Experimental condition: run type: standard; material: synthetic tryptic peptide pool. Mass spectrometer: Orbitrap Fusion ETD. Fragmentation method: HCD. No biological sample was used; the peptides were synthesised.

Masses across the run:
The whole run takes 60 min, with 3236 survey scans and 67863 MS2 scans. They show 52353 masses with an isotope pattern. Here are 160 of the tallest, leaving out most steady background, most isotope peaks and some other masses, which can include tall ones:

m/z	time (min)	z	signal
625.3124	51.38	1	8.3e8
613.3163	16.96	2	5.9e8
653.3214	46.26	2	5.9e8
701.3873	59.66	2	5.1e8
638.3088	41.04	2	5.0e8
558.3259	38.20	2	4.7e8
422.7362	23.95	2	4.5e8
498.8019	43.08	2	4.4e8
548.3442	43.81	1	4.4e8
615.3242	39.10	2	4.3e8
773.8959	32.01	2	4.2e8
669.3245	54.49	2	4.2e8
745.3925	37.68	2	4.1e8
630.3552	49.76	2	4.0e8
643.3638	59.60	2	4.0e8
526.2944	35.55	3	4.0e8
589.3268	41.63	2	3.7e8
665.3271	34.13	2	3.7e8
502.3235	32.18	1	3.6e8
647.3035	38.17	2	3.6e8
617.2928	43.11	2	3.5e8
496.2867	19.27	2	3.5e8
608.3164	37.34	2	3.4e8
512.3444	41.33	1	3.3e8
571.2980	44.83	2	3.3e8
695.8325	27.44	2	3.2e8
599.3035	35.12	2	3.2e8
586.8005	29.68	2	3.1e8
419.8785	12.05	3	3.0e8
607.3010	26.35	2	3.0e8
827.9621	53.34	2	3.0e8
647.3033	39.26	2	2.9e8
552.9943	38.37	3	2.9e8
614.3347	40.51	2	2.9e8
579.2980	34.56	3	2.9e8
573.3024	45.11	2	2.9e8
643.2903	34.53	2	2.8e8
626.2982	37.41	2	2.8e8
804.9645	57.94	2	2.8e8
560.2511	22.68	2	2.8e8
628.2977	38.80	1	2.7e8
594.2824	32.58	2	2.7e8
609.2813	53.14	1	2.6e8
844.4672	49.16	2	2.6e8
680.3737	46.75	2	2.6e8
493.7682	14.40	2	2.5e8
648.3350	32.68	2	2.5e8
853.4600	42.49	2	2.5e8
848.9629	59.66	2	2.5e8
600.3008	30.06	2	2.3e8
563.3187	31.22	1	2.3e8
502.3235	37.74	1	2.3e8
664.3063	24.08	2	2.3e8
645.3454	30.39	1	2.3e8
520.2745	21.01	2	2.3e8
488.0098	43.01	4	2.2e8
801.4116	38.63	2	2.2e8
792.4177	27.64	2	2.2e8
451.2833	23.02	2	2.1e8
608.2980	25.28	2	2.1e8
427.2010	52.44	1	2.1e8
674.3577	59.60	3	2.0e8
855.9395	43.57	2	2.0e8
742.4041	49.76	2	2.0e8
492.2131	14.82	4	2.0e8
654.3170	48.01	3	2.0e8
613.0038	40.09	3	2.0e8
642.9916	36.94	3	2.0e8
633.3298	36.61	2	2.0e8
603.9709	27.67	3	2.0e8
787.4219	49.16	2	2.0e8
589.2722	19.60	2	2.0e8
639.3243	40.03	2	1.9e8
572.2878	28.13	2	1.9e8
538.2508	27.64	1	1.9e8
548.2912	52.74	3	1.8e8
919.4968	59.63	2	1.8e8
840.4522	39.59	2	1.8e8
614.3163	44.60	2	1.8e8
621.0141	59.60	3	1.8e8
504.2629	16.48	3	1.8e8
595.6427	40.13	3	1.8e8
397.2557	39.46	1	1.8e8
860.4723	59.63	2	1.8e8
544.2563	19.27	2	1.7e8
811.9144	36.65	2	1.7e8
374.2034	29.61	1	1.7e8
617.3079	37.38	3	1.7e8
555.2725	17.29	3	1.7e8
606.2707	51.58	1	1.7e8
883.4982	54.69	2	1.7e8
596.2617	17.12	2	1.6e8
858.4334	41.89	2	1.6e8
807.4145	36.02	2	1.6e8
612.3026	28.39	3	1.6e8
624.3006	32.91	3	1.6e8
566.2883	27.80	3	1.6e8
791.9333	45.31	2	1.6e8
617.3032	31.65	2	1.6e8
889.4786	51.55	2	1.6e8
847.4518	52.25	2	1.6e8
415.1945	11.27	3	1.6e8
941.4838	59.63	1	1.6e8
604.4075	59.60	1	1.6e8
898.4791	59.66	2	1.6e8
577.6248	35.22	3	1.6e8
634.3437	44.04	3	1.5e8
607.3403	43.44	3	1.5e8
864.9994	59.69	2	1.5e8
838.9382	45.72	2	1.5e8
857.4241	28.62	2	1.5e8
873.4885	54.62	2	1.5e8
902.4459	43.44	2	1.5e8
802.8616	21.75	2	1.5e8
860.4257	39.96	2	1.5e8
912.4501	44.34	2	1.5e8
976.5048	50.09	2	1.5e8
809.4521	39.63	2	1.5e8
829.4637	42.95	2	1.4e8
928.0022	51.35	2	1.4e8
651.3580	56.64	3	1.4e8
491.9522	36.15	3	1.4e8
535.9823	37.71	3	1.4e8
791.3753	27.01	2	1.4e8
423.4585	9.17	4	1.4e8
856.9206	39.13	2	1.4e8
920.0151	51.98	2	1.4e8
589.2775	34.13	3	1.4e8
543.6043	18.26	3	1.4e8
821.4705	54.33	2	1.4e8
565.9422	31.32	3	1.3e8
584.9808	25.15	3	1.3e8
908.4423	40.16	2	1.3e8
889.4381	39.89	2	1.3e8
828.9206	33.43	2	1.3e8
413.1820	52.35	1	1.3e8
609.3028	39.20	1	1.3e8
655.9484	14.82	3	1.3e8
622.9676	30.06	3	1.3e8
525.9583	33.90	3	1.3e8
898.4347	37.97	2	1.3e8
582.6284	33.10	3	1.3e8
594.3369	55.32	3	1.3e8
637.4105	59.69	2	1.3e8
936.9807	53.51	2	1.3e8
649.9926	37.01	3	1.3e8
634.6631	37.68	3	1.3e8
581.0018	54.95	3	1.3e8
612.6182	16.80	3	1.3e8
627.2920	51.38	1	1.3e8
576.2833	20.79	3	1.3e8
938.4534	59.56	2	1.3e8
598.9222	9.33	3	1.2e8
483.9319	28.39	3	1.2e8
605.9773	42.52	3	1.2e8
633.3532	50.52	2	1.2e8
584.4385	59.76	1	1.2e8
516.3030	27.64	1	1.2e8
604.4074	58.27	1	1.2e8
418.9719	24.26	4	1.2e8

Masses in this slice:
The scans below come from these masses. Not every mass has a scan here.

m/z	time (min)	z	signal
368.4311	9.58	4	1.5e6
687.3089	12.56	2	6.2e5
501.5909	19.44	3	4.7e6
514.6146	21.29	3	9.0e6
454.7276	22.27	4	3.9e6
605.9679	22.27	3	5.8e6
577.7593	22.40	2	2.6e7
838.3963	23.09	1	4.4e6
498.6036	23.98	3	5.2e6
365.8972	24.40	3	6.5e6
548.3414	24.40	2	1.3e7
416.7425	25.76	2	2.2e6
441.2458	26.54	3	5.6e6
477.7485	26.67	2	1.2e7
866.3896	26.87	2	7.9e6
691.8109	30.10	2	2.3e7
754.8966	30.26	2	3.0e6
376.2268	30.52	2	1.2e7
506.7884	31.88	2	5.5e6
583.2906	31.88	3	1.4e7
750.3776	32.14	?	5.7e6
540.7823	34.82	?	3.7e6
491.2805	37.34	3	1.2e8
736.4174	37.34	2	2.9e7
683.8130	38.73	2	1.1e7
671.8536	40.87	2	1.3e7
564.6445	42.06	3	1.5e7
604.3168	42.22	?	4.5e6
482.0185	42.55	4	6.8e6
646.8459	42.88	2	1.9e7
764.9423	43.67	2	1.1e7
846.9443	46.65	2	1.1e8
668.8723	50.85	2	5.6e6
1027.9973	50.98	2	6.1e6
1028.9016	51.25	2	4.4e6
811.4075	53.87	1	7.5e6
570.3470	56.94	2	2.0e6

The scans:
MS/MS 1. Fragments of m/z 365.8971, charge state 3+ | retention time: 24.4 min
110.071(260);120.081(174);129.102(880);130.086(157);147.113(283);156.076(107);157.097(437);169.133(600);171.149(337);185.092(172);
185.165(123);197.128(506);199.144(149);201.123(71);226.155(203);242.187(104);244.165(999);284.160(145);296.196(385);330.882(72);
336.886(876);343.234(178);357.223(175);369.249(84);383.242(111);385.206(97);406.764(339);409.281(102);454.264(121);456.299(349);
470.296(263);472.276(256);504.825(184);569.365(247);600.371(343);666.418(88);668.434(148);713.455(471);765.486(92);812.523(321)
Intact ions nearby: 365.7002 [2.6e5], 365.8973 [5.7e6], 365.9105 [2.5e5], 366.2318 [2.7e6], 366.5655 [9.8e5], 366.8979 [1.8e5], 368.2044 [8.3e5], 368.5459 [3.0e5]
Annotated peaks: [(147.113, "y1"), (244.165, "y2"), (343.234, "y3"), (472.276, "y4"), (600.371, "y5"), (713.455, "y6"), (812.523, "y7"), (406.764, "y7^2+"), (456.299, "y8^2+"), (504.825, "y9^2+"), (336.886, "y9^3+"), (185.092, "b2"), (284.160, "b3"), (129.102, "y1-H2O"), (130.086, "y1-NH3"), (226.155, "y2-H2O"), (454.264, "y4-H2O"), (157.097, "a2"), (169.133, "PV-CO internal"), (171.149, "VV-CO internal"), (197.128, "PV internal"), (199.144, "VV internal"), (242.187, "LK internal"), (296.196, "PVV internal"), (409.281, "PVVL internal"), (470.296, "VLKE internal"), (666.418, "PVVLKE internal")]
Peptide candidates:
  SPVVLKEVPK | 99%

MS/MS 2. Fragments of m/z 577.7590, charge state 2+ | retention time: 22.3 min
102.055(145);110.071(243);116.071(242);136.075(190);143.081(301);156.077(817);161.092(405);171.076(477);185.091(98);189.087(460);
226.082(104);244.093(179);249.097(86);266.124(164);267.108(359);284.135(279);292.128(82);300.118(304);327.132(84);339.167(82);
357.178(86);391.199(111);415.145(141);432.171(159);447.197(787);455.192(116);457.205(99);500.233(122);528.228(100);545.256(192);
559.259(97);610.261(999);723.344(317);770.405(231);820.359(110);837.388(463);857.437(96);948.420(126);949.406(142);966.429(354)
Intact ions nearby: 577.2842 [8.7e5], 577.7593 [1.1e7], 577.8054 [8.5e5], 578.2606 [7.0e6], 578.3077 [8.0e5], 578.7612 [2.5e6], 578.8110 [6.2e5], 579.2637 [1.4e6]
Annotated peaks: [(156.077, "y1"), (284.135, "y2"), (447.197, "y3"), (610.261, "y4"), (723.344, "y5"), (837.388, "y6"), (966.429, "y7"), (189.087, "b2"), (432.171, "b4"), (545.256, "b5"), (266.124, "y2-H2O"), (267.108, "y2-NH3"), (820.359, "y6-NH3"), (948.420, "y7-H2O"), (949.406, "y7-NH3"), (171.076, "b2-H2O"), (300.118, "b3-H2O"), (415.145, "b4-NH3"), (528.228, "b5-NH3"), (161.092, "a2"), (226.082, "EN-H2O internal"), (244.093, "EN internal"), (292.128, "YQ internal"), (327.132, "YY internal"), (339.167, "ENL-H2O internal"), (357.178, "ENL internal"), (391.199, "NLY internal"), (455.192, "YYQ internal"), (102.055, "imm E"), (110.071, "imm H"), (136.075, "imm Y")]
Peptide candidates:
  STENLYYQH | 99%

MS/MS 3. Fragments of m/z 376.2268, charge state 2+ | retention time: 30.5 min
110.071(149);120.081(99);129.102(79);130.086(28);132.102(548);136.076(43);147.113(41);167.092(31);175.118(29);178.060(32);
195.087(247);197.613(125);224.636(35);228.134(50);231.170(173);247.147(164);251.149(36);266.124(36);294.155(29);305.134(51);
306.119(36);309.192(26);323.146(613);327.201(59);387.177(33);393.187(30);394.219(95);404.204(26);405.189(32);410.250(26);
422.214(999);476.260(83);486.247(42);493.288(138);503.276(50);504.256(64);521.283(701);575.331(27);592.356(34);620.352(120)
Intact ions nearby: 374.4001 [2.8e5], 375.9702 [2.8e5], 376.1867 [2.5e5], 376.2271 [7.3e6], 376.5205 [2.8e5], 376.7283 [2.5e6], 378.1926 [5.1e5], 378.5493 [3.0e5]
Annotated peaks: [(132.102, "y1"), (231.170, "y2"), (195.087, "b2"), (323.146, "b3"), (422.214, "b4"), (521.283, "b5"), (620.352, "b6"), (305.134, "b3-H2O"), (306.119, "b3-NH3"), (404.204, "b4-H2O"), (405.189, "b4-NH3"), (503.276, "b5-H2O"), (504.256, "b5-NH3"), (167.092, "a2"), (394.219, "a4"), (493.288, "a5"), (592.356, "a6"), (228.134, "QV internal"), (266.124, "HQ internal"), (327.201, "QVV internal"), (110.071, "imm H")]
Peptide candidates:
  GHQVVVL | 99%

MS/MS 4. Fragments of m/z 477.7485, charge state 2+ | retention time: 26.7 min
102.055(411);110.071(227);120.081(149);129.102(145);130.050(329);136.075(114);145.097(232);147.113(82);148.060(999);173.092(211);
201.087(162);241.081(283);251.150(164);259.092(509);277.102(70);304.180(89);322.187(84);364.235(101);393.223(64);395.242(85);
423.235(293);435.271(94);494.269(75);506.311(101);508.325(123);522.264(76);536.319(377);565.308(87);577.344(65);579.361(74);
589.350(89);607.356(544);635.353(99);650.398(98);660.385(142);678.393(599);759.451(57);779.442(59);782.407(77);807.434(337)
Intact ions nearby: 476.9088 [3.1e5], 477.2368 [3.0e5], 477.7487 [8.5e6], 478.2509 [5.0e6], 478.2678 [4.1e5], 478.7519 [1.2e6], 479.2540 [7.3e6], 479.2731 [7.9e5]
Annotated peaks: [(148.060, "y1"), (277.102, "y2"), (782.407, "y7"), (173.092, "b2"), (423.235, "b4"), (536.319, "b5"), (607.356, "b6"), (304.180, "b6^2+"), (678.393, "b7"), (807.434, "b8"), (130.050, "y1-H2O"), (259.092, "y2-H2O"), (589.350, "b6-H2O"), (660.385, "b7-H2O"), (145.097, "a2"), (395.242, "a4"), (508.325, "a5"), (579.361, "a6"), (650.398, "a7"), (779.442, "a8"), (201.087, "AE internal"), (251.150, "LH internal"), (322.187, "ALH internal"), (364.235, "LHL internal"), (393.223, "HLAA internal"), (435.271, "ALHL internal"), (102.055, "imm E"), (110.071, "imm H")]
Peptide candidates:
  TALHLAAEE | 99%

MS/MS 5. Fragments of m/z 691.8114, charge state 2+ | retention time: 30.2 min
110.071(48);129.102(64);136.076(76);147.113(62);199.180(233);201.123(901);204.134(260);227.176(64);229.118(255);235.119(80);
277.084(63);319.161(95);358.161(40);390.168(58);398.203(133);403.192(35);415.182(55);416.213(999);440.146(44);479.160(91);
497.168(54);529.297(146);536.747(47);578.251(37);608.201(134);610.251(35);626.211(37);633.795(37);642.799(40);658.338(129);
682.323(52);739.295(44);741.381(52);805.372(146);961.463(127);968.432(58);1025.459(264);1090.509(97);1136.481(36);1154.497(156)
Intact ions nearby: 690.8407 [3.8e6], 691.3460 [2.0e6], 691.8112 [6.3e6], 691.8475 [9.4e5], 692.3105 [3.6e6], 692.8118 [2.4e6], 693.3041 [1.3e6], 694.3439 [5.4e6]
Annotated peaks: [(147.113, "y1"), (204.134, "y2"), (319.161, "y3"), (416.213, "y4"), (529.297, "y5"), (658.338, "y6"), (805.372, "y7"), (403.192, "y7^2+"), (968.432, "y8"), (1025.459, "y9"), (1154.497, "y10"), (229.118, "b2"), (358.161, "b3"), (415.182, "b4"), (578.251, "b5"), (129.102, "y1-H2O"), (398.203, "y4-H2O"), (741.381, "y7-CH4SO"), (961.463, "y9-CH4SO"), (1090.509, "y10-CH4SO"), (1136.481, "y10-H2O"), (201.123, "a2"), (277.084, "M[Oxidation]E internal"), (390.168, "M[Oxidation]EL internal"), (440.146, "YM[Oxidation]E internal"), (497.168, "EGYM[Oxidation] internal"), (136.076, "imm Y")]
Peptide candidates:
  DIEGYM[Oxidation]ELPDGK | 99%

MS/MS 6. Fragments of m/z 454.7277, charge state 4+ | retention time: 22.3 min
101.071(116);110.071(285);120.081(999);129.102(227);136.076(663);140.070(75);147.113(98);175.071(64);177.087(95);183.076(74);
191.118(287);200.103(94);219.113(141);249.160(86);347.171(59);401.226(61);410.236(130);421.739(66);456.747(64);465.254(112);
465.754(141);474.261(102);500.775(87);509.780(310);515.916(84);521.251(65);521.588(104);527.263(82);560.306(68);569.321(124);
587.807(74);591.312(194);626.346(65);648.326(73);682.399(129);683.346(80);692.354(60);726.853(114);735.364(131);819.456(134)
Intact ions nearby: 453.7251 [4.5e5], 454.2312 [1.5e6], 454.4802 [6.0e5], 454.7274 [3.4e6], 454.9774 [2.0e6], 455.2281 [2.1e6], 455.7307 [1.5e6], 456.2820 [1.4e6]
Annotated peaks: [(177.087, "y2"), (682.399, "y6"), (819.456, "y7"), (410.236, "y7^2+"), (474.261, "y8^2+"), (509.780, "y9^2+"), (591.312, "y10^2+"), (735.364, "y13^2+"), (219.113, "b2"), (347.171, "b3"), (401.226, "y7-H2O^2+"), (465.254, "y8-H2O^2+"), (500.775, "y9-H2O^2+"), (726.853, "y13-NH3^2+"), (191.118, "a2"), (175.071, "SS internal"), (200.103, "AQ internal"), (101.071, "imm Q"), (110.071, "imm H"), (120.081, "imm F"), (136.076, "imm Y")]
Peptide candidates:
  FAQSSNYAQHLRVHTG | 99%

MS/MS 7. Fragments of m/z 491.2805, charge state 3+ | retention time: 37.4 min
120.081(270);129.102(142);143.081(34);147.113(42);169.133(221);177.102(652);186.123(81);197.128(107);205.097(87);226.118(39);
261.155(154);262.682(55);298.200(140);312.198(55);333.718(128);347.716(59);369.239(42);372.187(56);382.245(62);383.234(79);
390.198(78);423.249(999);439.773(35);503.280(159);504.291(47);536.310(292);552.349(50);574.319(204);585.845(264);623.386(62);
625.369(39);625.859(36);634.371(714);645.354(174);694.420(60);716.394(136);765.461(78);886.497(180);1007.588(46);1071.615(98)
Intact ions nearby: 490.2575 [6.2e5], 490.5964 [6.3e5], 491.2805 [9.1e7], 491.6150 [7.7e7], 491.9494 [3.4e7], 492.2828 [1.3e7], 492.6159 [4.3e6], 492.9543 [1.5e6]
Annotated peaks: [(147.113, "y1"), (261.155, "y2"), (390.198, "y3"), (503.280, "y4"), (574.319, "y5"), (645.354, "y6"), (716.394, "y7"), (886.497, "y9"), (1071.615, "y11"), (536.310, "y11^2+"), (585.845, "y12^2+"), (634.371, "y13^2+"), (423.249, "y13^3+"), (205.097, "b2"), (129.102, "y1-H2O"), (372.187, "y3-H2O"), (625.859, "y13-NH3^2+"), (177.102, "a2"), (143.081, "AA internal"), (169.133, "PV-CO internal"), (186.123, "GK internal"), (197.128, "PV internal"), (382.245, "PVGK internal"), (552.349, "PVGKGL internal"), (120.081, "imm F"), (504.291, "y4 iso1")]
Peptide candidates:
  GFPVGKGLAAALENK | 99%

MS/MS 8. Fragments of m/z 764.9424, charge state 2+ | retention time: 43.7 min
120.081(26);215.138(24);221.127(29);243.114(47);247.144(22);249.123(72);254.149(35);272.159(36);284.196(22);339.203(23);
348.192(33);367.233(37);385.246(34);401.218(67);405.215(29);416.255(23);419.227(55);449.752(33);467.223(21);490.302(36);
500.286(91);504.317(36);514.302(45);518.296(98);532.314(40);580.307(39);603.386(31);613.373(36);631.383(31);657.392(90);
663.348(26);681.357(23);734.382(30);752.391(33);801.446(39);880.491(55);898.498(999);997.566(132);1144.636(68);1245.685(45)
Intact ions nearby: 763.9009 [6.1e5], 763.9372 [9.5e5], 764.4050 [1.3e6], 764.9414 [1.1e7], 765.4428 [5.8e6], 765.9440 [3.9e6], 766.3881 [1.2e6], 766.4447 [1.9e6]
Annotated peaks: [(657.392, "y6"), (801.446, "y8"), (898.498, "y9"), (449.752, "y9^2+"), (997.566, "y10"), (1144.636, "y11"), (1245.685, "y12"), (284.196, "b3"), (385.246, "b4"), (532.314, "b5"), (631.383, "b6"), (880.491, "y9-H2O"), (367.233, "b4-H2O"), (514.302, "b5-H2O"), (613.373, "b6-H2O"), (504.317, "a5"), (603.386, "a6"), (215.138, "IT internal"), (221.127, "TF-CO internal"), (247.144, "FV internal"), (249.123, "TF internal"), (254.149, "VPG internal"), (272.159, "GIT internal"), (339.203, "PQL internal"), (348.192, "TFV internal"), (401.218, "FVPG internal"), (419.227, "GITF internal"), (467.223, "PGSPQ internal"), (580.307, "PGSPQL internal"), (120.081, "imm F")]
Peptide candidates:
  LGITFVPGSPQLTAK | 90%

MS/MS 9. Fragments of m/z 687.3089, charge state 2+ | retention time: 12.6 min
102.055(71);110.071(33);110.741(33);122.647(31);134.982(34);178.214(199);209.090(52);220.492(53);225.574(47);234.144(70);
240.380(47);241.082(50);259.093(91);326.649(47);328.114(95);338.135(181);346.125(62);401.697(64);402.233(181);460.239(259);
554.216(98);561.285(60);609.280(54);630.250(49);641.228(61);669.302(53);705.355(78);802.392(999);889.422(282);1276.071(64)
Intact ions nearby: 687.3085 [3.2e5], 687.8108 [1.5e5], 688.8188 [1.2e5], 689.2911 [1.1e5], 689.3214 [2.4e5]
Annotated peaks: [(561.285, "y6"), (705.355, "y8"), (802.392, "y9"), (401.697, "y9^2+"), (889.422, "y10")]
Peptide candidates:
  [Gln->pyro-Glu]-QNVC[Carbamidomethyl]SPGSQSGAAK | 85%

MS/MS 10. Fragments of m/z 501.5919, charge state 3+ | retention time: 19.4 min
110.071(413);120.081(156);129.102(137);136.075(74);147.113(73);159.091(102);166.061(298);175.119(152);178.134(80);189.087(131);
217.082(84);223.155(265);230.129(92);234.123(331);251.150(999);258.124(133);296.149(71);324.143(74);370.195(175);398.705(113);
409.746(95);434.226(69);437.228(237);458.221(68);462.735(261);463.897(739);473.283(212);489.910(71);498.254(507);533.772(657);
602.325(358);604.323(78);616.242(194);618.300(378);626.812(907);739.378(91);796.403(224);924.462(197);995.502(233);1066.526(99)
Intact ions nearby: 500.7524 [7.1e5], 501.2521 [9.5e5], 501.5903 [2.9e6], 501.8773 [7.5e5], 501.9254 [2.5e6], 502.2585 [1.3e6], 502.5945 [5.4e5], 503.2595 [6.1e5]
Annotated peaks: [(175.119, "y1"), (473.283, "y4"), (602.325, "y5"), (739.378, "y6"), (370.195, "y6^2+"), (796.403, "y7"), (398.705, "y7^2+"), (434.226, "y8^2+"), (924.462, "y9"), (462.735, "y9^2+"), (995.502, "y10"), (498.254, "y10^2+"), (1066.526, "y11"), (533.772, "y11^2+"), (626.812, "y12^2+"), (463.897, "y13^3+"), (251.150, "b2"), (437.228, "b3"), (223.155, "a2"), (230.129, "WA-CO internal"), (258.124, "WA internal"), (296.149, "HW-CO internal"), (324.143, "HW internal"), (110.071, "imm H"), (159.091, "imm W")]
Peptide candidates:
  LHWAAGAGHEQAVR | 99%

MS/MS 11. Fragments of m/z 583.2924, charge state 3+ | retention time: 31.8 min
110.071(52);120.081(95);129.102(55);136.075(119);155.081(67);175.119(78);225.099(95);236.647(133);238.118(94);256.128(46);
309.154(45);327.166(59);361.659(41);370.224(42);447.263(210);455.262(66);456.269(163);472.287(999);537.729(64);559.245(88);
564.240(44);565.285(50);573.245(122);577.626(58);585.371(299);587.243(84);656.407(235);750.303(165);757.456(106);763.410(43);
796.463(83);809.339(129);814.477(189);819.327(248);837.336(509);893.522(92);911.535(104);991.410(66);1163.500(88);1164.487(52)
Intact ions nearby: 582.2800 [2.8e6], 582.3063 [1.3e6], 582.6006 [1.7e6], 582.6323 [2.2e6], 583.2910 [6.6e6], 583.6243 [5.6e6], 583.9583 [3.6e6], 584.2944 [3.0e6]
Annotated peaks: [(175.119, "y1"), (472.287, "y4"), (236.647, "y4^2+"), (585.371, "y5"), (656.407, "y6"), (757.456, "y7"), (814.477, "y8"), (911.535, "y9"), (456.269, "y9^2+"), (587.243, "b5"), (750.303, "b6"), (837.336, "b7"), (991.410, "b9"), (1163.500, "b11"), (455.262, "y4-NH3"), (370.224, "y7-H2O^2+"), (796.463, "y8-H2O"), (893.522, "y9-H2O"), (447.263, "y9-H2O^2+"), (819.327, "b7-H2O"), (537.729, "b10-H2O^2+"), (573.245, "b11-H2O^2+"), (559.245, "a5"), (809.339, "a7"), (155.081, "PG internal"), (238.118, "PGT-H2O internal"), (256.128, "PGT internal"), (327.166, "PGTA internal"), (136.075, "imm Y"), (1164.487, "b11 iso1")]
Peptide candidates:
  EDRGEYSPGTALPSLR | 99%

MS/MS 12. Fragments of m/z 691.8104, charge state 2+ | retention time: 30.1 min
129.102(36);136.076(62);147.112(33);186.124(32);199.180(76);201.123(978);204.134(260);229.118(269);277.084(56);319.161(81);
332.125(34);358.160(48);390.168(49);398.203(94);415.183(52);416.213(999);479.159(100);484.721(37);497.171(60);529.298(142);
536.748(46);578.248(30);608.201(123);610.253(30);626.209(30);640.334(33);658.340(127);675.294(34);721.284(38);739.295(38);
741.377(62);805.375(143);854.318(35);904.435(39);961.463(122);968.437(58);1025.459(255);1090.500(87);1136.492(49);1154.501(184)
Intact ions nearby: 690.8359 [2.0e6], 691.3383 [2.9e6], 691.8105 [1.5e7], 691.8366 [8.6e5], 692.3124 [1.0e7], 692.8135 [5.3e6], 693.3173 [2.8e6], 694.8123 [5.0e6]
Same precursor as scan 5 and at about the same time. The peaks in common include scan 5's y3, y4, y5, y6, y7, y8, y9 and y10.
Annotated peaks: [(147.112, "y1"), (204.134, "y2"), (319.161, "y3"), (416.213, "y4"), (529.298, "y5"), (658.340, "y6"), (805.375, "y7"), (968.437, "y8"), (484.721, "y8^2+"), (1025.459, "y9"), (1154.501, "y10"), (229.118, "b2"), (358.160, "b3"), (415.183, "b4"), (578.248, "b5"), (854.318, "b7"), (129.102, "y1-H2O"), (186.124, "y2-H2O"), (398.203, "y4-H2O"), (640.334, "y6-H2O"), (741.377, "y7-CH4SO"), (904.435, "y8-CH4SO"), (961.463, "y9-CH4SO"), (1090.500, "y10-CH4SO"), (1136.492, "y10-H2O"), (201.123, "a2"), (277.084, "M[Oxidation]E internal"), (390.168, "M[Oxidation]EL internal"), (497.171, "EGYM[Oxidation] internal"), (136.076, "imm Y")]
Peptide candidates:
  DIEGYM[Oxidation]ELPDGK | 99%

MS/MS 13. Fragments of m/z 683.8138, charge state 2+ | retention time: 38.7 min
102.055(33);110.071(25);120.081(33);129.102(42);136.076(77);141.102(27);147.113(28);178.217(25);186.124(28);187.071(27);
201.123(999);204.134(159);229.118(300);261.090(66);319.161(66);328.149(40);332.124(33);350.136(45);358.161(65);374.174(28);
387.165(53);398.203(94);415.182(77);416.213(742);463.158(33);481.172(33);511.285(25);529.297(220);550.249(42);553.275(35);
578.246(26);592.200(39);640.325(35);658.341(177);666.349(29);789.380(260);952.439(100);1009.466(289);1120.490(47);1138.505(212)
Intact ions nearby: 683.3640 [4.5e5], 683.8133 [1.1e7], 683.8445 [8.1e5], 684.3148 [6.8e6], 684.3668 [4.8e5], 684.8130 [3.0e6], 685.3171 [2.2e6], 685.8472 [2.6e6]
Against scan 12, this peptide measures about 15.99 Da lighter. Shared peaks include that scan's b4, b5, y1, y2, y3, y4, y5 and y6. Moved by the same mass: scan 12's y7 to 789.380, y8 to 952.439, y9 to 1009.466, y10 to 1138.505.
Annotated peaks: [(147.113, "y1"), (204.134, "y2"), (319.161, "y3"), (416.213, "y4"), (529.297, "y5"), (658.341, "y6"), (789.380, "y7"), (952.439, "y8"), (1009.466, "y9"), (1138.505, "y10"), (229.118, "b2"), (358.161, "b3"), (415.182, "b4"), (578.246, "b5"), (129.102, "y1-H2O"), (186.124, "y2-H2O"), (398.203, "y4-H2O"), (511.285, "y5-H2O"), (640.325, "y6-H2O"), (1120.490, "y10-H2O"), (201.123, "a2"), (550.249, "a5"), (187.071, "EG internal"), (261.090, "ME internal"), (332.124, "EGY-H2O internal"), (350.136, "EGY internal"), (374.174, "MEL internal"), (481.172, "EGYM internal"), (102.055, "imm E"), (136.076, "imm Y")]
Peptide candidates:
  DIEGYMELPDGK | 99%

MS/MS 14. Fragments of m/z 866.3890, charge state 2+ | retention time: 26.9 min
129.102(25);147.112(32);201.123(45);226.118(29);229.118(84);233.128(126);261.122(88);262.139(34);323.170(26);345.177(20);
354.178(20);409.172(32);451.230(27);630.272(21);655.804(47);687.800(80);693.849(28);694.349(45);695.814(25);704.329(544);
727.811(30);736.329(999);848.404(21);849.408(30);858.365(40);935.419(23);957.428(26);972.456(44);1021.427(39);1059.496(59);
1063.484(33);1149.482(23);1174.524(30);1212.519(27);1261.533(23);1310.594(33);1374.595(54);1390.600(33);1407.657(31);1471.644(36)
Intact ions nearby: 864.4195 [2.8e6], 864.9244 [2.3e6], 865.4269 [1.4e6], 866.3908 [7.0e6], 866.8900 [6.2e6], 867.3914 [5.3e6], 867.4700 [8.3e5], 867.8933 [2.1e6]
Annotated peaks: [(147.112, "y1"), (262.139, "y2"), (409.172, "y3"), (858.365, "y7"), (1021.427, "y8"), (1149.482, "y9"), (1374.595, "y11"), (687.800, "y11^2+"), (1471.644, "y12"), (736.329, "y12^2+"), (261.122, "b2"), (129.102, "y1-H2O"), (345.177, "y3-CH4SO"), (957.428, "y8-CH4SO"), (630.272, "y10-H2O^2+"), (1310.594, "y11-CH4SO"), (655.804, "y11-CH4SO^2+"), (1407.657, "y12-CH4SO"), (704.329, "y12-CH4SO^2+"), (727.811, "y12-NH3^2+"), (233.128, "a2"), (226.118, "PQ internal"), (323.170, "PPQ internal"), (354.178, "PQQ internal"), (451.230, "PPQQ internal")]
Peptide candidates:
  PYPPQQYSSFQM[Oxidation]DK | 99%

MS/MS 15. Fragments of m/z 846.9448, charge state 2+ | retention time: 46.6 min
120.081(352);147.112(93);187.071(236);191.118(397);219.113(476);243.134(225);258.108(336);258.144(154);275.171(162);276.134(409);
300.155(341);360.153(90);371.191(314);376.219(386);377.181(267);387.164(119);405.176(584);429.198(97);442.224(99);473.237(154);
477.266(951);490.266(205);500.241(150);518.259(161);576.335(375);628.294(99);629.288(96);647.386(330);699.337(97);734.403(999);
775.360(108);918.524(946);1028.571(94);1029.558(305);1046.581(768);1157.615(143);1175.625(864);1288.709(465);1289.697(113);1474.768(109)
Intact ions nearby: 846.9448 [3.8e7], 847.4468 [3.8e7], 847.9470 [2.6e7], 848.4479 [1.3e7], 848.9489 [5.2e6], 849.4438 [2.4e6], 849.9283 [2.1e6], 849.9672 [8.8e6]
Annotated peaks: [(147.112, "y1"), (275.171, "y2"), (376.219, "y3"), (477.266, "y4"), (576.335, "y5"), (734.403, "y7"), (918.524, "y9"), (1046.581, "y10"), (1175.625, "y11"), (1288.709, "y12"), (1474.768, "y14"), (219.113, "b2"), (276.134, "b3"), (405.176, "b4"), (518.259, "b5"), (775.360, "b7"), (258.144, "y2-NH3"), (1028.571, "y10-H2O"), (1029.558, "y10-NH3"), (1157.615, "y11-H2O"), (387.164, "b4-H2O"), (629.288, "b6-H2O"), (191.118, "a2"), (377.181, "a4"), (490.266, "a5"), (187.071, "GE internal"), (243.134, "EL internal"), (258.108, "EQ internal"), (300.155, "GEL internal"), (371.191, "LEQ internal"), (429.198, "GELE internal"), (442.224, "LEQA internal"), (500.241, "ELEQ internal"), (120.081, "imm F"), (1289.697, "y12 iso1")]
Peptide candidates:
  FAGELEQALSAVTTQK | 99%

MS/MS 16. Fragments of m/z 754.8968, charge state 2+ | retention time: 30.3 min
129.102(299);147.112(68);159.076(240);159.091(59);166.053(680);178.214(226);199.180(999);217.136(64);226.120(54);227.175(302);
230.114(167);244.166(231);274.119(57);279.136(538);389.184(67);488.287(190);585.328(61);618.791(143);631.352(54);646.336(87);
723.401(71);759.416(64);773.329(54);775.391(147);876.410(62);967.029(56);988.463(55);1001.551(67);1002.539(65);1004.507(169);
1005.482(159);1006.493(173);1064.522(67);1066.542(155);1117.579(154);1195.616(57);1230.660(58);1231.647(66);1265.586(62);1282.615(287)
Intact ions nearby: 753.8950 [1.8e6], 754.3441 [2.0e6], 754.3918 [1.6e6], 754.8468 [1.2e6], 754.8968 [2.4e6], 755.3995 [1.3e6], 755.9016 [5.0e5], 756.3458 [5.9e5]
Annotated peaks: [(166.053, "y1"), (279.136, "y2"), (1066.542, "y9"), (1282.615, "y11"), (227.175, "b2"), (759.416, "b7"), (1001.551, "b9"), (1230.660, "b11"), (389.184, "y3-H2O"), (1002.539, "y9-CH4SO"), (1265.586, "y11-NH3"), (199.180, "a2"), (230.114, "TQ internal"), (1231.647, "b11 iso1")]
Peptide candidates:
  IISETSKIETQIM[Oxidation] | 99%

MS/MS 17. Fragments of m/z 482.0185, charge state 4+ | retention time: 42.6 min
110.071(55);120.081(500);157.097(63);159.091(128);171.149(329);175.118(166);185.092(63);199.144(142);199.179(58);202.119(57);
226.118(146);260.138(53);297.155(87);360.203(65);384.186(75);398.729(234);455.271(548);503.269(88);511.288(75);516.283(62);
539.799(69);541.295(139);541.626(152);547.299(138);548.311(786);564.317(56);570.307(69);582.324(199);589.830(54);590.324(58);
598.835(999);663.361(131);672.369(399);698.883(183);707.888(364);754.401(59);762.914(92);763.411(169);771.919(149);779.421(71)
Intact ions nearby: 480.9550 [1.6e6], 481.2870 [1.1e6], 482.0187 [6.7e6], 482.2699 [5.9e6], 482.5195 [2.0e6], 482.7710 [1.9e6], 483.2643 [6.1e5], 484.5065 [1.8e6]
Annotated peaks: [(175.118, "y1"), (398.729, "y6^2+"), (455.271, "y7^2+"), (548.311, "y8^2+"), (598.835, "y9^2+"), (672.369, "y10^2+"), (707.888, "y11^2+"), (771.919, "y12^2+"), (547.299, "y13^3+"), (199.144, "b2"), (511.288, "b5"), (582.324, "b6"), (779.421, "y6-NH3"), (539.799, "y8-NH3^2+"), (589.830, "y9-H2O^2+"), (590.324, "y9-NH3^2+"), (663.361, "y10-H2O^2+"), (698.883, "y11-H2O^2+"), (762.914, "y12-H2O^2+"), (763.411, "y12-NH3^2+"), (564.317, "b6-H2O"), (171.149, "a2"), (157.097, "SP-CO internal"), (185.092, "SP internal"), (226.118, "PQ internal"), (297.155, "PQA internal"), (384.186, "SPQA internal"), (110.071, "imm H"), (120.081, "imm F"), (159.091, "imm W")]
Peptide candidates:
  VVSPQAFTWLSQLRHR | 99%

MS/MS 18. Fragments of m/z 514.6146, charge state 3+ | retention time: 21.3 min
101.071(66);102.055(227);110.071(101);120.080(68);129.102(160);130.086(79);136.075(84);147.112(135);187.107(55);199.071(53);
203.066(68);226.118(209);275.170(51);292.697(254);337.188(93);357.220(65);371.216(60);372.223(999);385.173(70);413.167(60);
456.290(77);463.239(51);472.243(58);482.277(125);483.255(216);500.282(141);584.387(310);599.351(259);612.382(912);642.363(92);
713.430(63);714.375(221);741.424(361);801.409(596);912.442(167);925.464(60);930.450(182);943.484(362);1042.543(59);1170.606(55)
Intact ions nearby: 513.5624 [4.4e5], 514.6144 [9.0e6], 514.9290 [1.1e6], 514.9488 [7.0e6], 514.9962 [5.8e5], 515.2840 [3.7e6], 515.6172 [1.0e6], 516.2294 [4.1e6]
Annotated peaks: [(147.112, "y1"), (275.170, "y2"), (372.223, "y3"), (500.282, "y4"), (599.351, "y5"), (714.375, "y6"), (801.409, "y7"), (930.450, "y8"), (456.290, "b4"), (612.382, "b6"), (741.424, "b7"), (371.216, "b7^2+"), (943.484, "b9"), (472.243, "b9^2+"), (1042.543, "b10"), (1170.606, "b11"), (129.102, "y1-H2O"), (130.086, "y1-NH3"), (482.277, "y4-H2O"), (483.255, "y4-NH3"), (912.442, "y8-H2O"), (120.080, "b2-NH3^2+"), (925.464, "b9-H2O"), (463.239, "b9-H2O^2+"), (584.387, "a6"), (713.430, "a7"), (203.066, "SD internal"), (226.118, "QP internal"), (357.220, "RSL internal"), (101.071, "imm Q"), (102.055, "imm E")]
Peptide candidates:
  VRSLGVESDVQPQK | 99%

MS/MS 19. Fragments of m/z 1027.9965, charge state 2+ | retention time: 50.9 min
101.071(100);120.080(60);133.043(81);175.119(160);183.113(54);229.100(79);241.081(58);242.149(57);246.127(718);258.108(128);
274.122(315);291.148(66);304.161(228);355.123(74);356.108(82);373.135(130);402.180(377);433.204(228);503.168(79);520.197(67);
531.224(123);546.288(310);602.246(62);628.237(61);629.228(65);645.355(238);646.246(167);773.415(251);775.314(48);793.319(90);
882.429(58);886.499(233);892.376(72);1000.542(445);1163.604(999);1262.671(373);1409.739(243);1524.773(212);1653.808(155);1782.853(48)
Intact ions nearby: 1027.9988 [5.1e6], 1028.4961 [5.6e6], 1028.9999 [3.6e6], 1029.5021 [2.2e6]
Annotated peaks: [(175.119, "y1"), (304.161, "y2"), (433.204, "y3"), (546.288, "y4"), (645.355, "y5"), (773.415, "y6"), (886.499, "y7"), (1000.542, "y8"), (1163.604, "y9"), (1262.671, "y10"), (1409.739, "y11"), (1524.773, "y12"), (1653.808, "y13"), (274.122, "b2"), (402.180, "b3"), (531.224, "b4"), (646.246, "b5"), (793.319, "b6"), (882.429, "y14-H2O^2+"), (628.237, "b5-H2O"), (629.228, "b5-NH3"), (775.314, "b6-H2O"), (133.043, "a1"), (246.127, "a2"), (242.149, "LQ internal"), (258.108, "QE internal"), (355.123, "QED-H2O internal"), (373.135, "QED internal"), (520.197, "QEDF internal"), (101.071, "imm Q"), (120.080, "imm F")]
Peptide candidates:
  C[Carbamidomethyl]LQEDFVYNLQVLEER | 99%

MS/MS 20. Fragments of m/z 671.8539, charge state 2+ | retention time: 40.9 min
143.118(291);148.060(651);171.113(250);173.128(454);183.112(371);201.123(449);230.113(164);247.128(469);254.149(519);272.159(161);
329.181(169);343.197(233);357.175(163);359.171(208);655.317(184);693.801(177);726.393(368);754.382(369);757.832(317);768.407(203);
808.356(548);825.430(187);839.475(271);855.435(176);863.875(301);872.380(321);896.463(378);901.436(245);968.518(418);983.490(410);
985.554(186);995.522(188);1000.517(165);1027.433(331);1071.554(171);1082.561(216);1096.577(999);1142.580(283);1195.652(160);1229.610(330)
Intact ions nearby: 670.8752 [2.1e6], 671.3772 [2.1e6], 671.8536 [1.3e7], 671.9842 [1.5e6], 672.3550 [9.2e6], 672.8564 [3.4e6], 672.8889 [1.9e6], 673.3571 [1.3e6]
Annotated peaks: [(148.060, "y1"), (247.128, "y2"), (901.436, "y7"), (1000.517, "y8"), (1071.554, "y9"), (1142.580, "y10"), (1229.610, "y11"), (201.123, "b2"), (272.159, "b3"), (343.197, "b4"), (726.393, "b7"), (839.475, "b8"), (968.518, "b9"), (1096.577, "b10"), (1195.652, "b11"), (357.175, "y3-H2O"), (983.490, "y8-NH3"), (183.112, "b2-H2O"), (254.149, "b3-H2O"), (173.128, "a2"), (143.118, "AV-CO internal"), (171.113, "AV internal"), (230.113, "SAA internal"), (329.181, "SAAV internal")]
Peptide candidates:
  ISAAVFHLEQVE | 99%

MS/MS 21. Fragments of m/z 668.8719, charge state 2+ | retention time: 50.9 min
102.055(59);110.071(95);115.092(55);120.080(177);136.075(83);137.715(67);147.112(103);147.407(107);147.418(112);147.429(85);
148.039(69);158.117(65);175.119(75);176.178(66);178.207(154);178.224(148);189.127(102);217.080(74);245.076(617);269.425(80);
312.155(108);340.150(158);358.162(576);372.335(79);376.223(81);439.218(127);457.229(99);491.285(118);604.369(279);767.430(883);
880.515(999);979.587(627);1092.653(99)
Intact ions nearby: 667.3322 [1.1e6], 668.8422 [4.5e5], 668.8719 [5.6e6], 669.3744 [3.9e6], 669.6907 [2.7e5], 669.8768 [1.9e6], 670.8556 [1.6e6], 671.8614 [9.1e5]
Annotated peaks: [(147.112, "y1"), (491.285, "y5"), (604.369, "y6"), (767.430, "y7"), (880.515, "y8"), (979.587, "y9"), (1092.653, "y10"), (245.076, "b2"), (358.162, "b3"), (457.229, "b4"), (340.150, "b3-H2O"), (439.218, "b4-H2O"), (102.055, "a1"), (217.080, "a2"), (376.223, "VIY internal"), (136.075, "imm Y")]
Peptide candidates:
  EDIVIYLSSLGK | 99%

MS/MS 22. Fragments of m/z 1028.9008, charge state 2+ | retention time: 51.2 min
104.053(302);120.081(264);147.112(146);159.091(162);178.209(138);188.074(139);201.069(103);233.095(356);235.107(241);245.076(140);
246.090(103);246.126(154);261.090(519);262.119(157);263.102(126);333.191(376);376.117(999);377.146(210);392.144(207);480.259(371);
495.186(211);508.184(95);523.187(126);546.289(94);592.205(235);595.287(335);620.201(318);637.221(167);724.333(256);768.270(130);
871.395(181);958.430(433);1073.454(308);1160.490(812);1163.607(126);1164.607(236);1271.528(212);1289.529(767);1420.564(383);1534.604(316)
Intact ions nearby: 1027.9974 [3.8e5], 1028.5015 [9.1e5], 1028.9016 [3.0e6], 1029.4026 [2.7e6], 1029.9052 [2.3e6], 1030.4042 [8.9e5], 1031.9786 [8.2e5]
Annotated peaks: [(147.112, "y1"), (333.191, "y2"), (480.259, "y3"), (595.287, "y4"), (724.333, "y5"), (871.395, "y6"), (958.430, "y7"), (1073.454, "y8"), (1160.490, "y9"), (1289.529, "y10"), (1420.564, "y11"), (1534.604, "y12"), (261.090, "b2"), (376.117, "b3"), (523.187, "b4"), (637.221, "b5"), (768.270, "b6"), (1271.528, "y10-H2O"), (620.201, "b5-NH3"), (233.095, "a2"), (495.186, "a4"), (235.107, "SF internal"), (245.076, "ED internal"), (246.090, "NM internal"), (262.119, "FN internal"), (263.102, "DF internal"), (377.146, "DFN internal"), (392.144, "EDF internal"), (508.184, "DFNM internal"), (104.053, "imm M"), (120.081, "imm F"), (159.091, "imm W")]
Peptide candidates:
  MEDFNMESDSFEDFWK | 99%

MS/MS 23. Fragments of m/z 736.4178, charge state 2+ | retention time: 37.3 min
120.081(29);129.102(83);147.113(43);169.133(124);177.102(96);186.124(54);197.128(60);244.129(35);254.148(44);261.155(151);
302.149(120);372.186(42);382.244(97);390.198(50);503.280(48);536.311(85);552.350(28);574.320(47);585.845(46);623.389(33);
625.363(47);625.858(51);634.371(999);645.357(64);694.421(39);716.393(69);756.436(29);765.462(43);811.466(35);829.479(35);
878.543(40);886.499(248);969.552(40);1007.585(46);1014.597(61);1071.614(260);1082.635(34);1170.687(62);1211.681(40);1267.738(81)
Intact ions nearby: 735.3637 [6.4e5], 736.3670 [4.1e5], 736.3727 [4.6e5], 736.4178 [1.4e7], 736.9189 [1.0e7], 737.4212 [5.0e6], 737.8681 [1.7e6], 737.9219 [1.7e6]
Same neutral mass as scan 7, at another charge and at about the same time. The peaks in common include scan 7's y5, y6, y7, y9, y11, y11^2+, y12^2+ and y13^2+.
Annotated peaks: [(147.113, "y1"), (261.155, "y2"), (390.198, "y3"), (503.280, "y4"), (574.320, "y5"), (645.357, "y6"), (716.393, "y7"), (829.479, "y8"), (886.499, "y9"), (1014.597, "y10"), (1071.614, "y11"), (536.311, "y11^2+"), (1170.687, "y12"), (585.845, "y12^2+"), (1267.738, "y13"), (634.371, "y13^2+"), (302.149, "b3"), (756.436, "b8"), (969.552, "b11"), (1082.635, "b12"), (1211.681, "b13"), (129.102, "y1-H2O"), (244.129, "y2-NH3"), (372.186, "y3-H2O"), (811.466, "y8-H2O"), (625.858, "y13-NH3^2+"), (177.102, "a2"), (169.133, "PV-CO internal"), (186.124, "GK internal"), (197.128, "PV internal"), (254.148, "PVG internal"), (382.244, "PVGK internal"), (552.350, "PVGKGL internal"), (120.081, "imm F")]
Peptide candidates:
  GFPVGKGLAAALENK | 99%

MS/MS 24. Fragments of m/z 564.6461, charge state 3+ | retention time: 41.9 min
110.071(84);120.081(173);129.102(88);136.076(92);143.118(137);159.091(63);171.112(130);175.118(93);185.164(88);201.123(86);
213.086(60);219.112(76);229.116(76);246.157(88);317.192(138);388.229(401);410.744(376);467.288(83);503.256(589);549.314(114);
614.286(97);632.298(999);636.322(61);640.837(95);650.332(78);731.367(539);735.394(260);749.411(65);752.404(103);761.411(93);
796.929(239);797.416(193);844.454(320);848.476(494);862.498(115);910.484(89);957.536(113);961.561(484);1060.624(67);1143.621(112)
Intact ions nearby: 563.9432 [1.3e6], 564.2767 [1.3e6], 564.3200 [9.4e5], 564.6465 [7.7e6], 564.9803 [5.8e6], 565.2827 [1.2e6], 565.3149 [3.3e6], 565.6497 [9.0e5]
Annotated peaks: [(175.118, "y1"), (246.157, "y2"), (317.192, "y3"), (388.229, "y4"), (503.256, "y5"), (632.298, "y6"), (731.367, "y7"), (844.454, "y8"), (957.536, "y9"), (1143.621, "y10"), (640.837, "y11^2+"), (761.411, "y13^2+"), (796.929, "y14^2+"), (171.112, "b2"), (549.314, "b5"), (735.394, "b6"), (848.476, "b7"), (961.561, "b8"), (1060.624, "b9"), (614.286, "y6-H2O"), (752.404, "y13-H2O^2+"), (143.118, "a2"), (201.123, "VE-CO internal"), (229.116, "VE internal"), (110.071, "imm H"), (159.091, "imm W")]
Peptide candidates:
  VAQLHWILVEDAAAR | 99%

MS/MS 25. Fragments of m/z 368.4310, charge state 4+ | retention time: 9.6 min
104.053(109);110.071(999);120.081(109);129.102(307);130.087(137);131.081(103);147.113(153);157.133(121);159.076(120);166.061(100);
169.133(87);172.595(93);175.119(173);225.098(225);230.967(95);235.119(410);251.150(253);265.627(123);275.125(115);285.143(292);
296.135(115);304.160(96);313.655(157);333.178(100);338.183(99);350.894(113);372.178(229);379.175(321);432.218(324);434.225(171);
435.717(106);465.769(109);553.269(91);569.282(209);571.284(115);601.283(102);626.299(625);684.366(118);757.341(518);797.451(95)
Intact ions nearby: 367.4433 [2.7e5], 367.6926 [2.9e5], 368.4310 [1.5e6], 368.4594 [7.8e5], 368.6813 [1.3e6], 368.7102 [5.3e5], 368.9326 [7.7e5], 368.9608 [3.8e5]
Annotated peaks: [(175.119, "y1"), (304.160, "y2"), (432.218, "y3"), (569.282, "y4"), (285.143, "y4^2+"), (626.299, "y5"), (313.655, "y5^2+"), (757.341, "y6"), (379.175, "y6^2+"), (435.717, "y7^2+"), (235.119, "b2"), (372.178, "b3"), (265.627, "b5^2+"), (601.283, "b6"), (131.081, "AS-CO internal"), (159.076, "AS internal"), (275.125, "HH internal"), (296.135, "HAS internal"), (104.053, "imm M"), (110.071, "imm H")]
Peptide candidates:
  PHHASAIMGHQER | 99%

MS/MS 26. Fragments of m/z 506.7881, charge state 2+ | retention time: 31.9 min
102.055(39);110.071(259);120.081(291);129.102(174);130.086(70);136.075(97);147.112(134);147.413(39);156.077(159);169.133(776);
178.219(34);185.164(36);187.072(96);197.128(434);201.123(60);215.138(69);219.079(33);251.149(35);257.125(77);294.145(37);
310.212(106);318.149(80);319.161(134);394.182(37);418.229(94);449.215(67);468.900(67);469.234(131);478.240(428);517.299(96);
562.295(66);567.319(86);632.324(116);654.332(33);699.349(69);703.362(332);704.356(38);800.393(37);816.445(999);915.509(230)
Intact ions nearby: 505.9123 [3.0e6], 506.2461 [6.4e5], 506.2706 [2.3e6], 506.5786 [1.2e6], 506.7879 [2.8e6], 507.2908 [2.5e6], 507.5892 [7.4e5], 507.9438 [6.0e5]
Annotated peaks: [(147.112, "y1"), (319.161, "y3"), (418.229, "y4"), (517.299, "y5"), (632.324, "y6"), (703.362, "y7"), (816.445, "y8"), (915.509, "y9"), (197.128, "b2"), (310.212, "b3"), (129.102, "y1-H2O"), (130.086, "y1-NH3"), (169.133, "a2"), (187.072, "AD internal"), (704.356, "y7 iso1")]
Peptide candidates:
  PVLADVVGDK | 99%

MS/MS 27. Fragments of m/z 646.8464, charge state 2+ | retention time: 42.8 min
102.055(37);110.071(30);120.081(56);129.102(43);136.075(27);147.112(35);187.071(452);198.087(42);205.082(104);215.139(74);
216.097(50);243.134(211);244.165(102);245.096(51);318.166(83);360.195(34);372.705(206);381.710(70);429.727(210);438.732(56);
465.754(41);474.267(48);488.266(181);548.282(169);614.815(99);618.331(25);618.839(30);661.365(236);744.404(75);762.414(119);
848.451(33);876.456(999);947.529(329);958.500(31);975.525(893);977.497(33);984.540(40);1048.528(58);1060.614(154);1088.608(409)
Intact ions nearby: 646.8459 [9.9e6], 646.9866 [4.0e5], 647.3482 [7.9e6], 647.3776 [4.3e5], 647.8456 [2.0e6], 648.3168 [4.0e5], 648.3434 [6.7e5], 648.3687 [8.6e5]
Annotated peaks: [(205.082, "y2"), (318.166, "y3"), (548.282, "b4"), (661.365, "b5"), (762.414, "b6"), (381.710, "b6^2+"), (876.456, "b7"), (438.732, "b7^2+"), (975.525, "b8"), (488.266, "b8^2+"), (1088.608, "b9"), (187.071, "y2-H2O"), (744.404, "b6-H2O"), (372.705, "b6-H2O^2+"), (429.727, "b7-H2O^2+"), (958.500, "b8-NH3"), (848.451, "a7"), (947.529, "a8"), (1060.614, "a9"), (198.087, "TN-H2O internal"), (215.139, "IT internal"), (216.097, "TN internal"), (243.134, "LE internal"), (102.055, "imm E"), (136.075, "imm Y")]
Peptide candidates:
  RIYDITNVLEG | 99%

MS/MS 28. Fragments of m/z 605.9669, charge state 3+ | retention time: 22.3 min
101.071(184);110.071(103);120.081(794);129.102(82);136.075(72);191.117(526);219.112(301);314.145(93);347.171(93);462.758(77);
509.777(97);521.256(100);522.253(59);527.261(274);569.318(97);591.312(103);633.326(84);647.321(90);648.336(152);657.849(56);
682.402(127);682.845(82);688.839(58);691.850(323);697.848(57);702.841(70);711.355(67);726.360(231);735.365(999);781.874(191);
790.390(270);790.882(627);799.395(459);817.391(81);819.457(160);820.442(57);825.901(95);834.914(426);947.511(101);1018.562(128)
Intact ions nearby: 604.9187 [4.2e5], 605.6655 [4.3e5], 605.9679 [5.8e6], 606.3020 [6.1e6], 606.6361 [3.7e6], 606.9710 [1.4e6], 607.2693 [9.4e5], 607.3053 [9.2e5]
The same neutral mass as scan 6, at another charge and at about the same time. Recurring here: that scan's b2, b3, y6, y7, y9^2+, y10^2+ and y13^2+.
Annotated peaks: [(314.145, "y3"), (569.318, "y5"), (682.402, "y6"), (819.457, "y7"), (947.511, "y8"), (1018.562, "y9"), (509.777, "y9^2+"), (591.312, "y10^2+"), (648.336, "y11^2+"), (691.850, "y12^2+"), (735.365, "y13^2+"), (799.395, "y14^2+"), (834.914, "y15^2+"), (219.112, "b2"), (347.171, "b3"), (682.845, "y12-H2O^2+"), (726.360, "y13-H2O^2+"), (790.390, "y14-H2O^2+"), (790.882, "y14-NH3^2+"), (825.901, "y15-H2O^2+"), (191.117, "a2"), (101.071, "imm Q"), (110.071, "imm H"), (120.081, "imm F"), (136.075, "imm Y")]
Peptide candidates:
  FAQSSNYAQHLRVHTG | 99%

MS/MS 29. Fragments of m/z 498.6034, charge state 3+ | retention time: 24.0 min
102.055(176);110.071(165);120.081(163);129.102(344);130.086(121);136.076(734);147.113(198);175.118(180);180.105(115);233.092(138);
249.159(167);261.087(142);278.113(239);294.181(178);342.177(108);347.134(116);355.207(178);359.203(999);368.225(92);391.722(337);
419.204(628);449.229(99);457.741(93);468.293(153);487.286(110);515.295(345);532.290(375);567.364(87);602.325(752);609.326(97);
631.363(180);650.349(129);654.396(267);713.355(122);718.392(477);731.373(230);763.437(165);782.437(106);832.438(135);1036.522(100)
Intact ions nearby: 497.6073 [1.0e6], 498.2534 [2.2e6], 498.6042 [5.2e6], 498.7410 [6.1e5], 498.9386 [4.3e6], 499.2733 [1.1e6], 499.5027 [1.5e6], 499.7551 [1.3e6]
Annotated peaks: [(175.118, "y1"), (359.203, "y3"), (180.105, "y3^2+"), (515.295, "y5"), (602.325, "y6"), (731.373, "y7"), (609.326, "y12^2+"), (650.349, "b6"), (763.437, "b7"), (1036.522, "b10"), (342.177, "y3-NH3"), (713.355, "y7-H2O"), (249.159, "a2"), (102.055, "imm E"), (136.076, "imm Y")]
Peptide candidates:
  IYKASSLESGVPSR | 99%

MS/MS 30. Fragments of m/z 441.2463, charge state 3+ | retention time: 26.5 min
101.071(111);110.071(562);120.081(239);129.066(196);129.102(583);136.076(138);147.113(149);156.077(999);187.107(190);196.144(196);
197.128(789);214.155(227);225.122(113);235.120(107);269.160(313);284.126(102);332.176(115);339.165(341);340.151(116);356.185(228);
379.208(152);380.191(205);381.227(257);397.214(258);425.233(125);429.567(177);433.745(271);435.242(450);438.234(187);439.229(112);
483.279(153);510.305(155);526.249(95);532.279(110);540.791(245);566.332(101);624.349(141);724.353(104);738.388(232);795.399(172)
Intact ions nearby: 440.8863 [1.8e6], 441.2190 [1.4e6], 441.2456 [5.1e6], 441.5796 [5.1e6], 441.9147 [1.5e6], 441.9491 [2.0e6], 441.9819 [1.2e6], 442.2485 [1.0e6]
Annotated peaks: [(156.077, "y1"), (269.160, "y2"), (510.305, "y4"), (624.349, "y5"), (738.388, "y6"), (433.745, "y7^2+"), (483.279, "y8^2+"), (540.791, "y9^2+"), (379.208, "y3-H2O"), (380.191, "y3-NH3"), (425.233, "y7-NH3^2+"), (532.279, "y9-NH3^2+"), (225.122, "b2-NH3"), (339.165, "b3-H2O"), (340.151, "b3-NH3"), (438.234, "b4-H2O"), (566.332, "b5-H2O"), (795.399, "b7-NH3"), (101.071, "a1"), (214.155, "a2"), (435.242, "p-H2O^3+"), (110.071, "imm H"), (439.229, "b4-H2O iso1")]
Peptide candidates:
  QIDVKNNLQIH | 99%

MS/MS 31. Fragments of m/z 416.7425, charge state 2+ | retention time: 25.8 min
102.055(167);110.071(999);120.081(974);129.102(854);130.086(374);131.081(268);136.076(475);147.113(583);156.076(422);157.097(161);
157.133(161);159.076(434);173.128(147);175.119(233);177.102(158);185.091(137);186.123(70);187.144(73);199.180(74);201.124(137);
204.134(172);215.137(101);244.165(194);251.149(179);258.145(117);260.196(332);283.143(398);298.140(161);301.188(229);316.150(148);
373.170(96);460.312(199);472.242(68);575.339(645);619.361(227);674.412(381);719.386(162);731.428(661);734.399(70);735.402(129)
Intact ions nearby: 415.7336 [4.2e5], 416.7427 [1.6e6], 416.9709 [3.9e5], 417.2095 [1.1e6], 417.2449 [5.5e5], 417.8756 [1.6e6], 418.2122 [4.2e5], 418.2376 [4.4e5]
Annotated peaks: [(147.113, "y1"), (260.196, "y2"), (460.312, "y4"), (575.339, "y5"), (674.412, "y6"), (159.076, "b2"), (258.145, "b3"), (373.170, "b4"), (129.102, "y1-H2O"), (130.086, "y1-NH3"), (131.081, "a2"), (298.140, "TVD-H2O internal"), (316.150, "TVD internal")]
Peptide candidates:
  GTVDISIK | 90%

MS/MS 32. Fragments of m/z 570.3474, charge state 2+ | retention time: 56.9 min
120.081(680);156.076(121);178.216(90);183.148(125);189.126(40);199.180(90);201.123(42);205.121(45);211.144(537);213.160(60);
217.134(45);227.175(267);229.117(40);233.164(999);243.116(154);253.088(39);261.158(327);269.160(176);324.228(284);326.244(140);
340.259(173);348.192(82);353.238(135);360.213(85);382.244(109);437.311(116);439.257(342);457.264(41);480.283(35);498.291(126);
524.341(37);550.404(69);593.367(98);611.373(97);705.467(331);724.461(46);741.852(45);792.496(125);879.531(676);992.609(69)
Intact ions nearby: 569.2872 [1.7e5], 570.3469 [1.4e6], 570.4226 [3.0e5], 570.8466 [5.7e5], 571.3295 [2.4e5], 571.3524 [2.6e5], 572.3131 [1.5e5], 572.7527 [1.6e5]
Annotated peaks: [(156.076, "y1"), (269.160, "y2"), (382.244, "y3"), (705.467, "y6"), (353.238, "y6^2+"), (792.496, "y7"), (879.531, "y8"), (992.609, "y9"), (261.158, "b2"), (348.192, "b3"), (233.164, "a2"), (183.148, "PL-CO internal"), (199.180, "LL-CO internal"), (201.123, "LS internal"), (211.144, "PL internal"), (227.175, "LL internal"), (324.228, "PLL internal"), (340.259, "LLI internal"), (437.311, "PLLI internal"), (120.081, "imm F")]
Peptide candidates:
  FLSSPLLILH | 99%

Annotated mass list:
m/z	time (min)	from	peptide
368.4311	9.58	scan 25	PHHASAIMGHQER
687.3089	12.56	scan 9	[Gln->pyro-Glu]-QNVC[Carbamidomethyl]SPGSQSGAAK
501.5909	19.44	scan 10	LHWAAGAGHEQAVR
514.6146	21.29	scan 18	VRSLGVESDVQPQK
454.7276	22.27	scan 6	FAQSSNYAQHLRVHTG
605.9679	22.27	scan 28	FAQSSNYAQHLRVHTG
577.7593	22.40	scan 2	STENLYYQH
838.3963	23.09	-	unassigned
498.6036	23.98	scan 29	IYKASSLESGVPSR
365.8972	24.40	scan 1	SPVVLKEVPK
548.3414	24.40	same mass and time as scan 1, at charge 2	SPVVLKEVPK
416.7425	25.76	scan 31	GTVDISIK
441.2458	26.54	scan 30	QIDVKNNLQIH
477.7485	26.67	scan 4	TALHLAAEE
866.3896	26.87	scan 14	PYPPQQYSSFQM[Oxidation]DK
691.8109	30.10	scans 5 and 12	DIEGYM[Oxidation]ELPDGK
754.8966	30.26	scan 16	IISETSKIETQIM[Oxidation]
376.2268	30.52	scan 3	GHQVVVL
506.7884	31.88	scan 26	PVLADVVGDK
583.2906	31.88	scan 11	EDRGEYSPGTALPSLR
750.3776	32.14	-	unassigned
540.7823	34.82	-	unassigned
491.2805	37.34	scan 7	GFPVGKGLAAALENK
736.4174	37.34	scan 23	GFPVGKGLAAALENK
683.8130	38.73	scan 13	DIEGYMELPDGK
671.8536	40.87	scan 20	ISAAVFHLEQVE
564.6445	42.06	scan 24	VAQLHWILVEDAAAR
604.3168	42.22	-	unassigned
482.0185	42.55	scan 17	VVSPQAFTWLSQLRHR
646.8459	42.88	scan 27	RIYDITNVLEG
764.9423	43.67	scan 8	LGITFVPGSPQLTAK
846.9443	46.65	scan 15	FAGELEQALSAVTTQK
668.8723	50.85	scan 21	EDIVIYLSSLGK
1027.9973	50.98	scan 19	C[Carbamidomethyl]LQEDFVYNLQVLEER
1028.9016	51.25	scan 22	MEDFNMESDSFEDFWK
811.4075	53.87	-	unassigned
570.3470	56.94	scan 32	FLSSPLLILH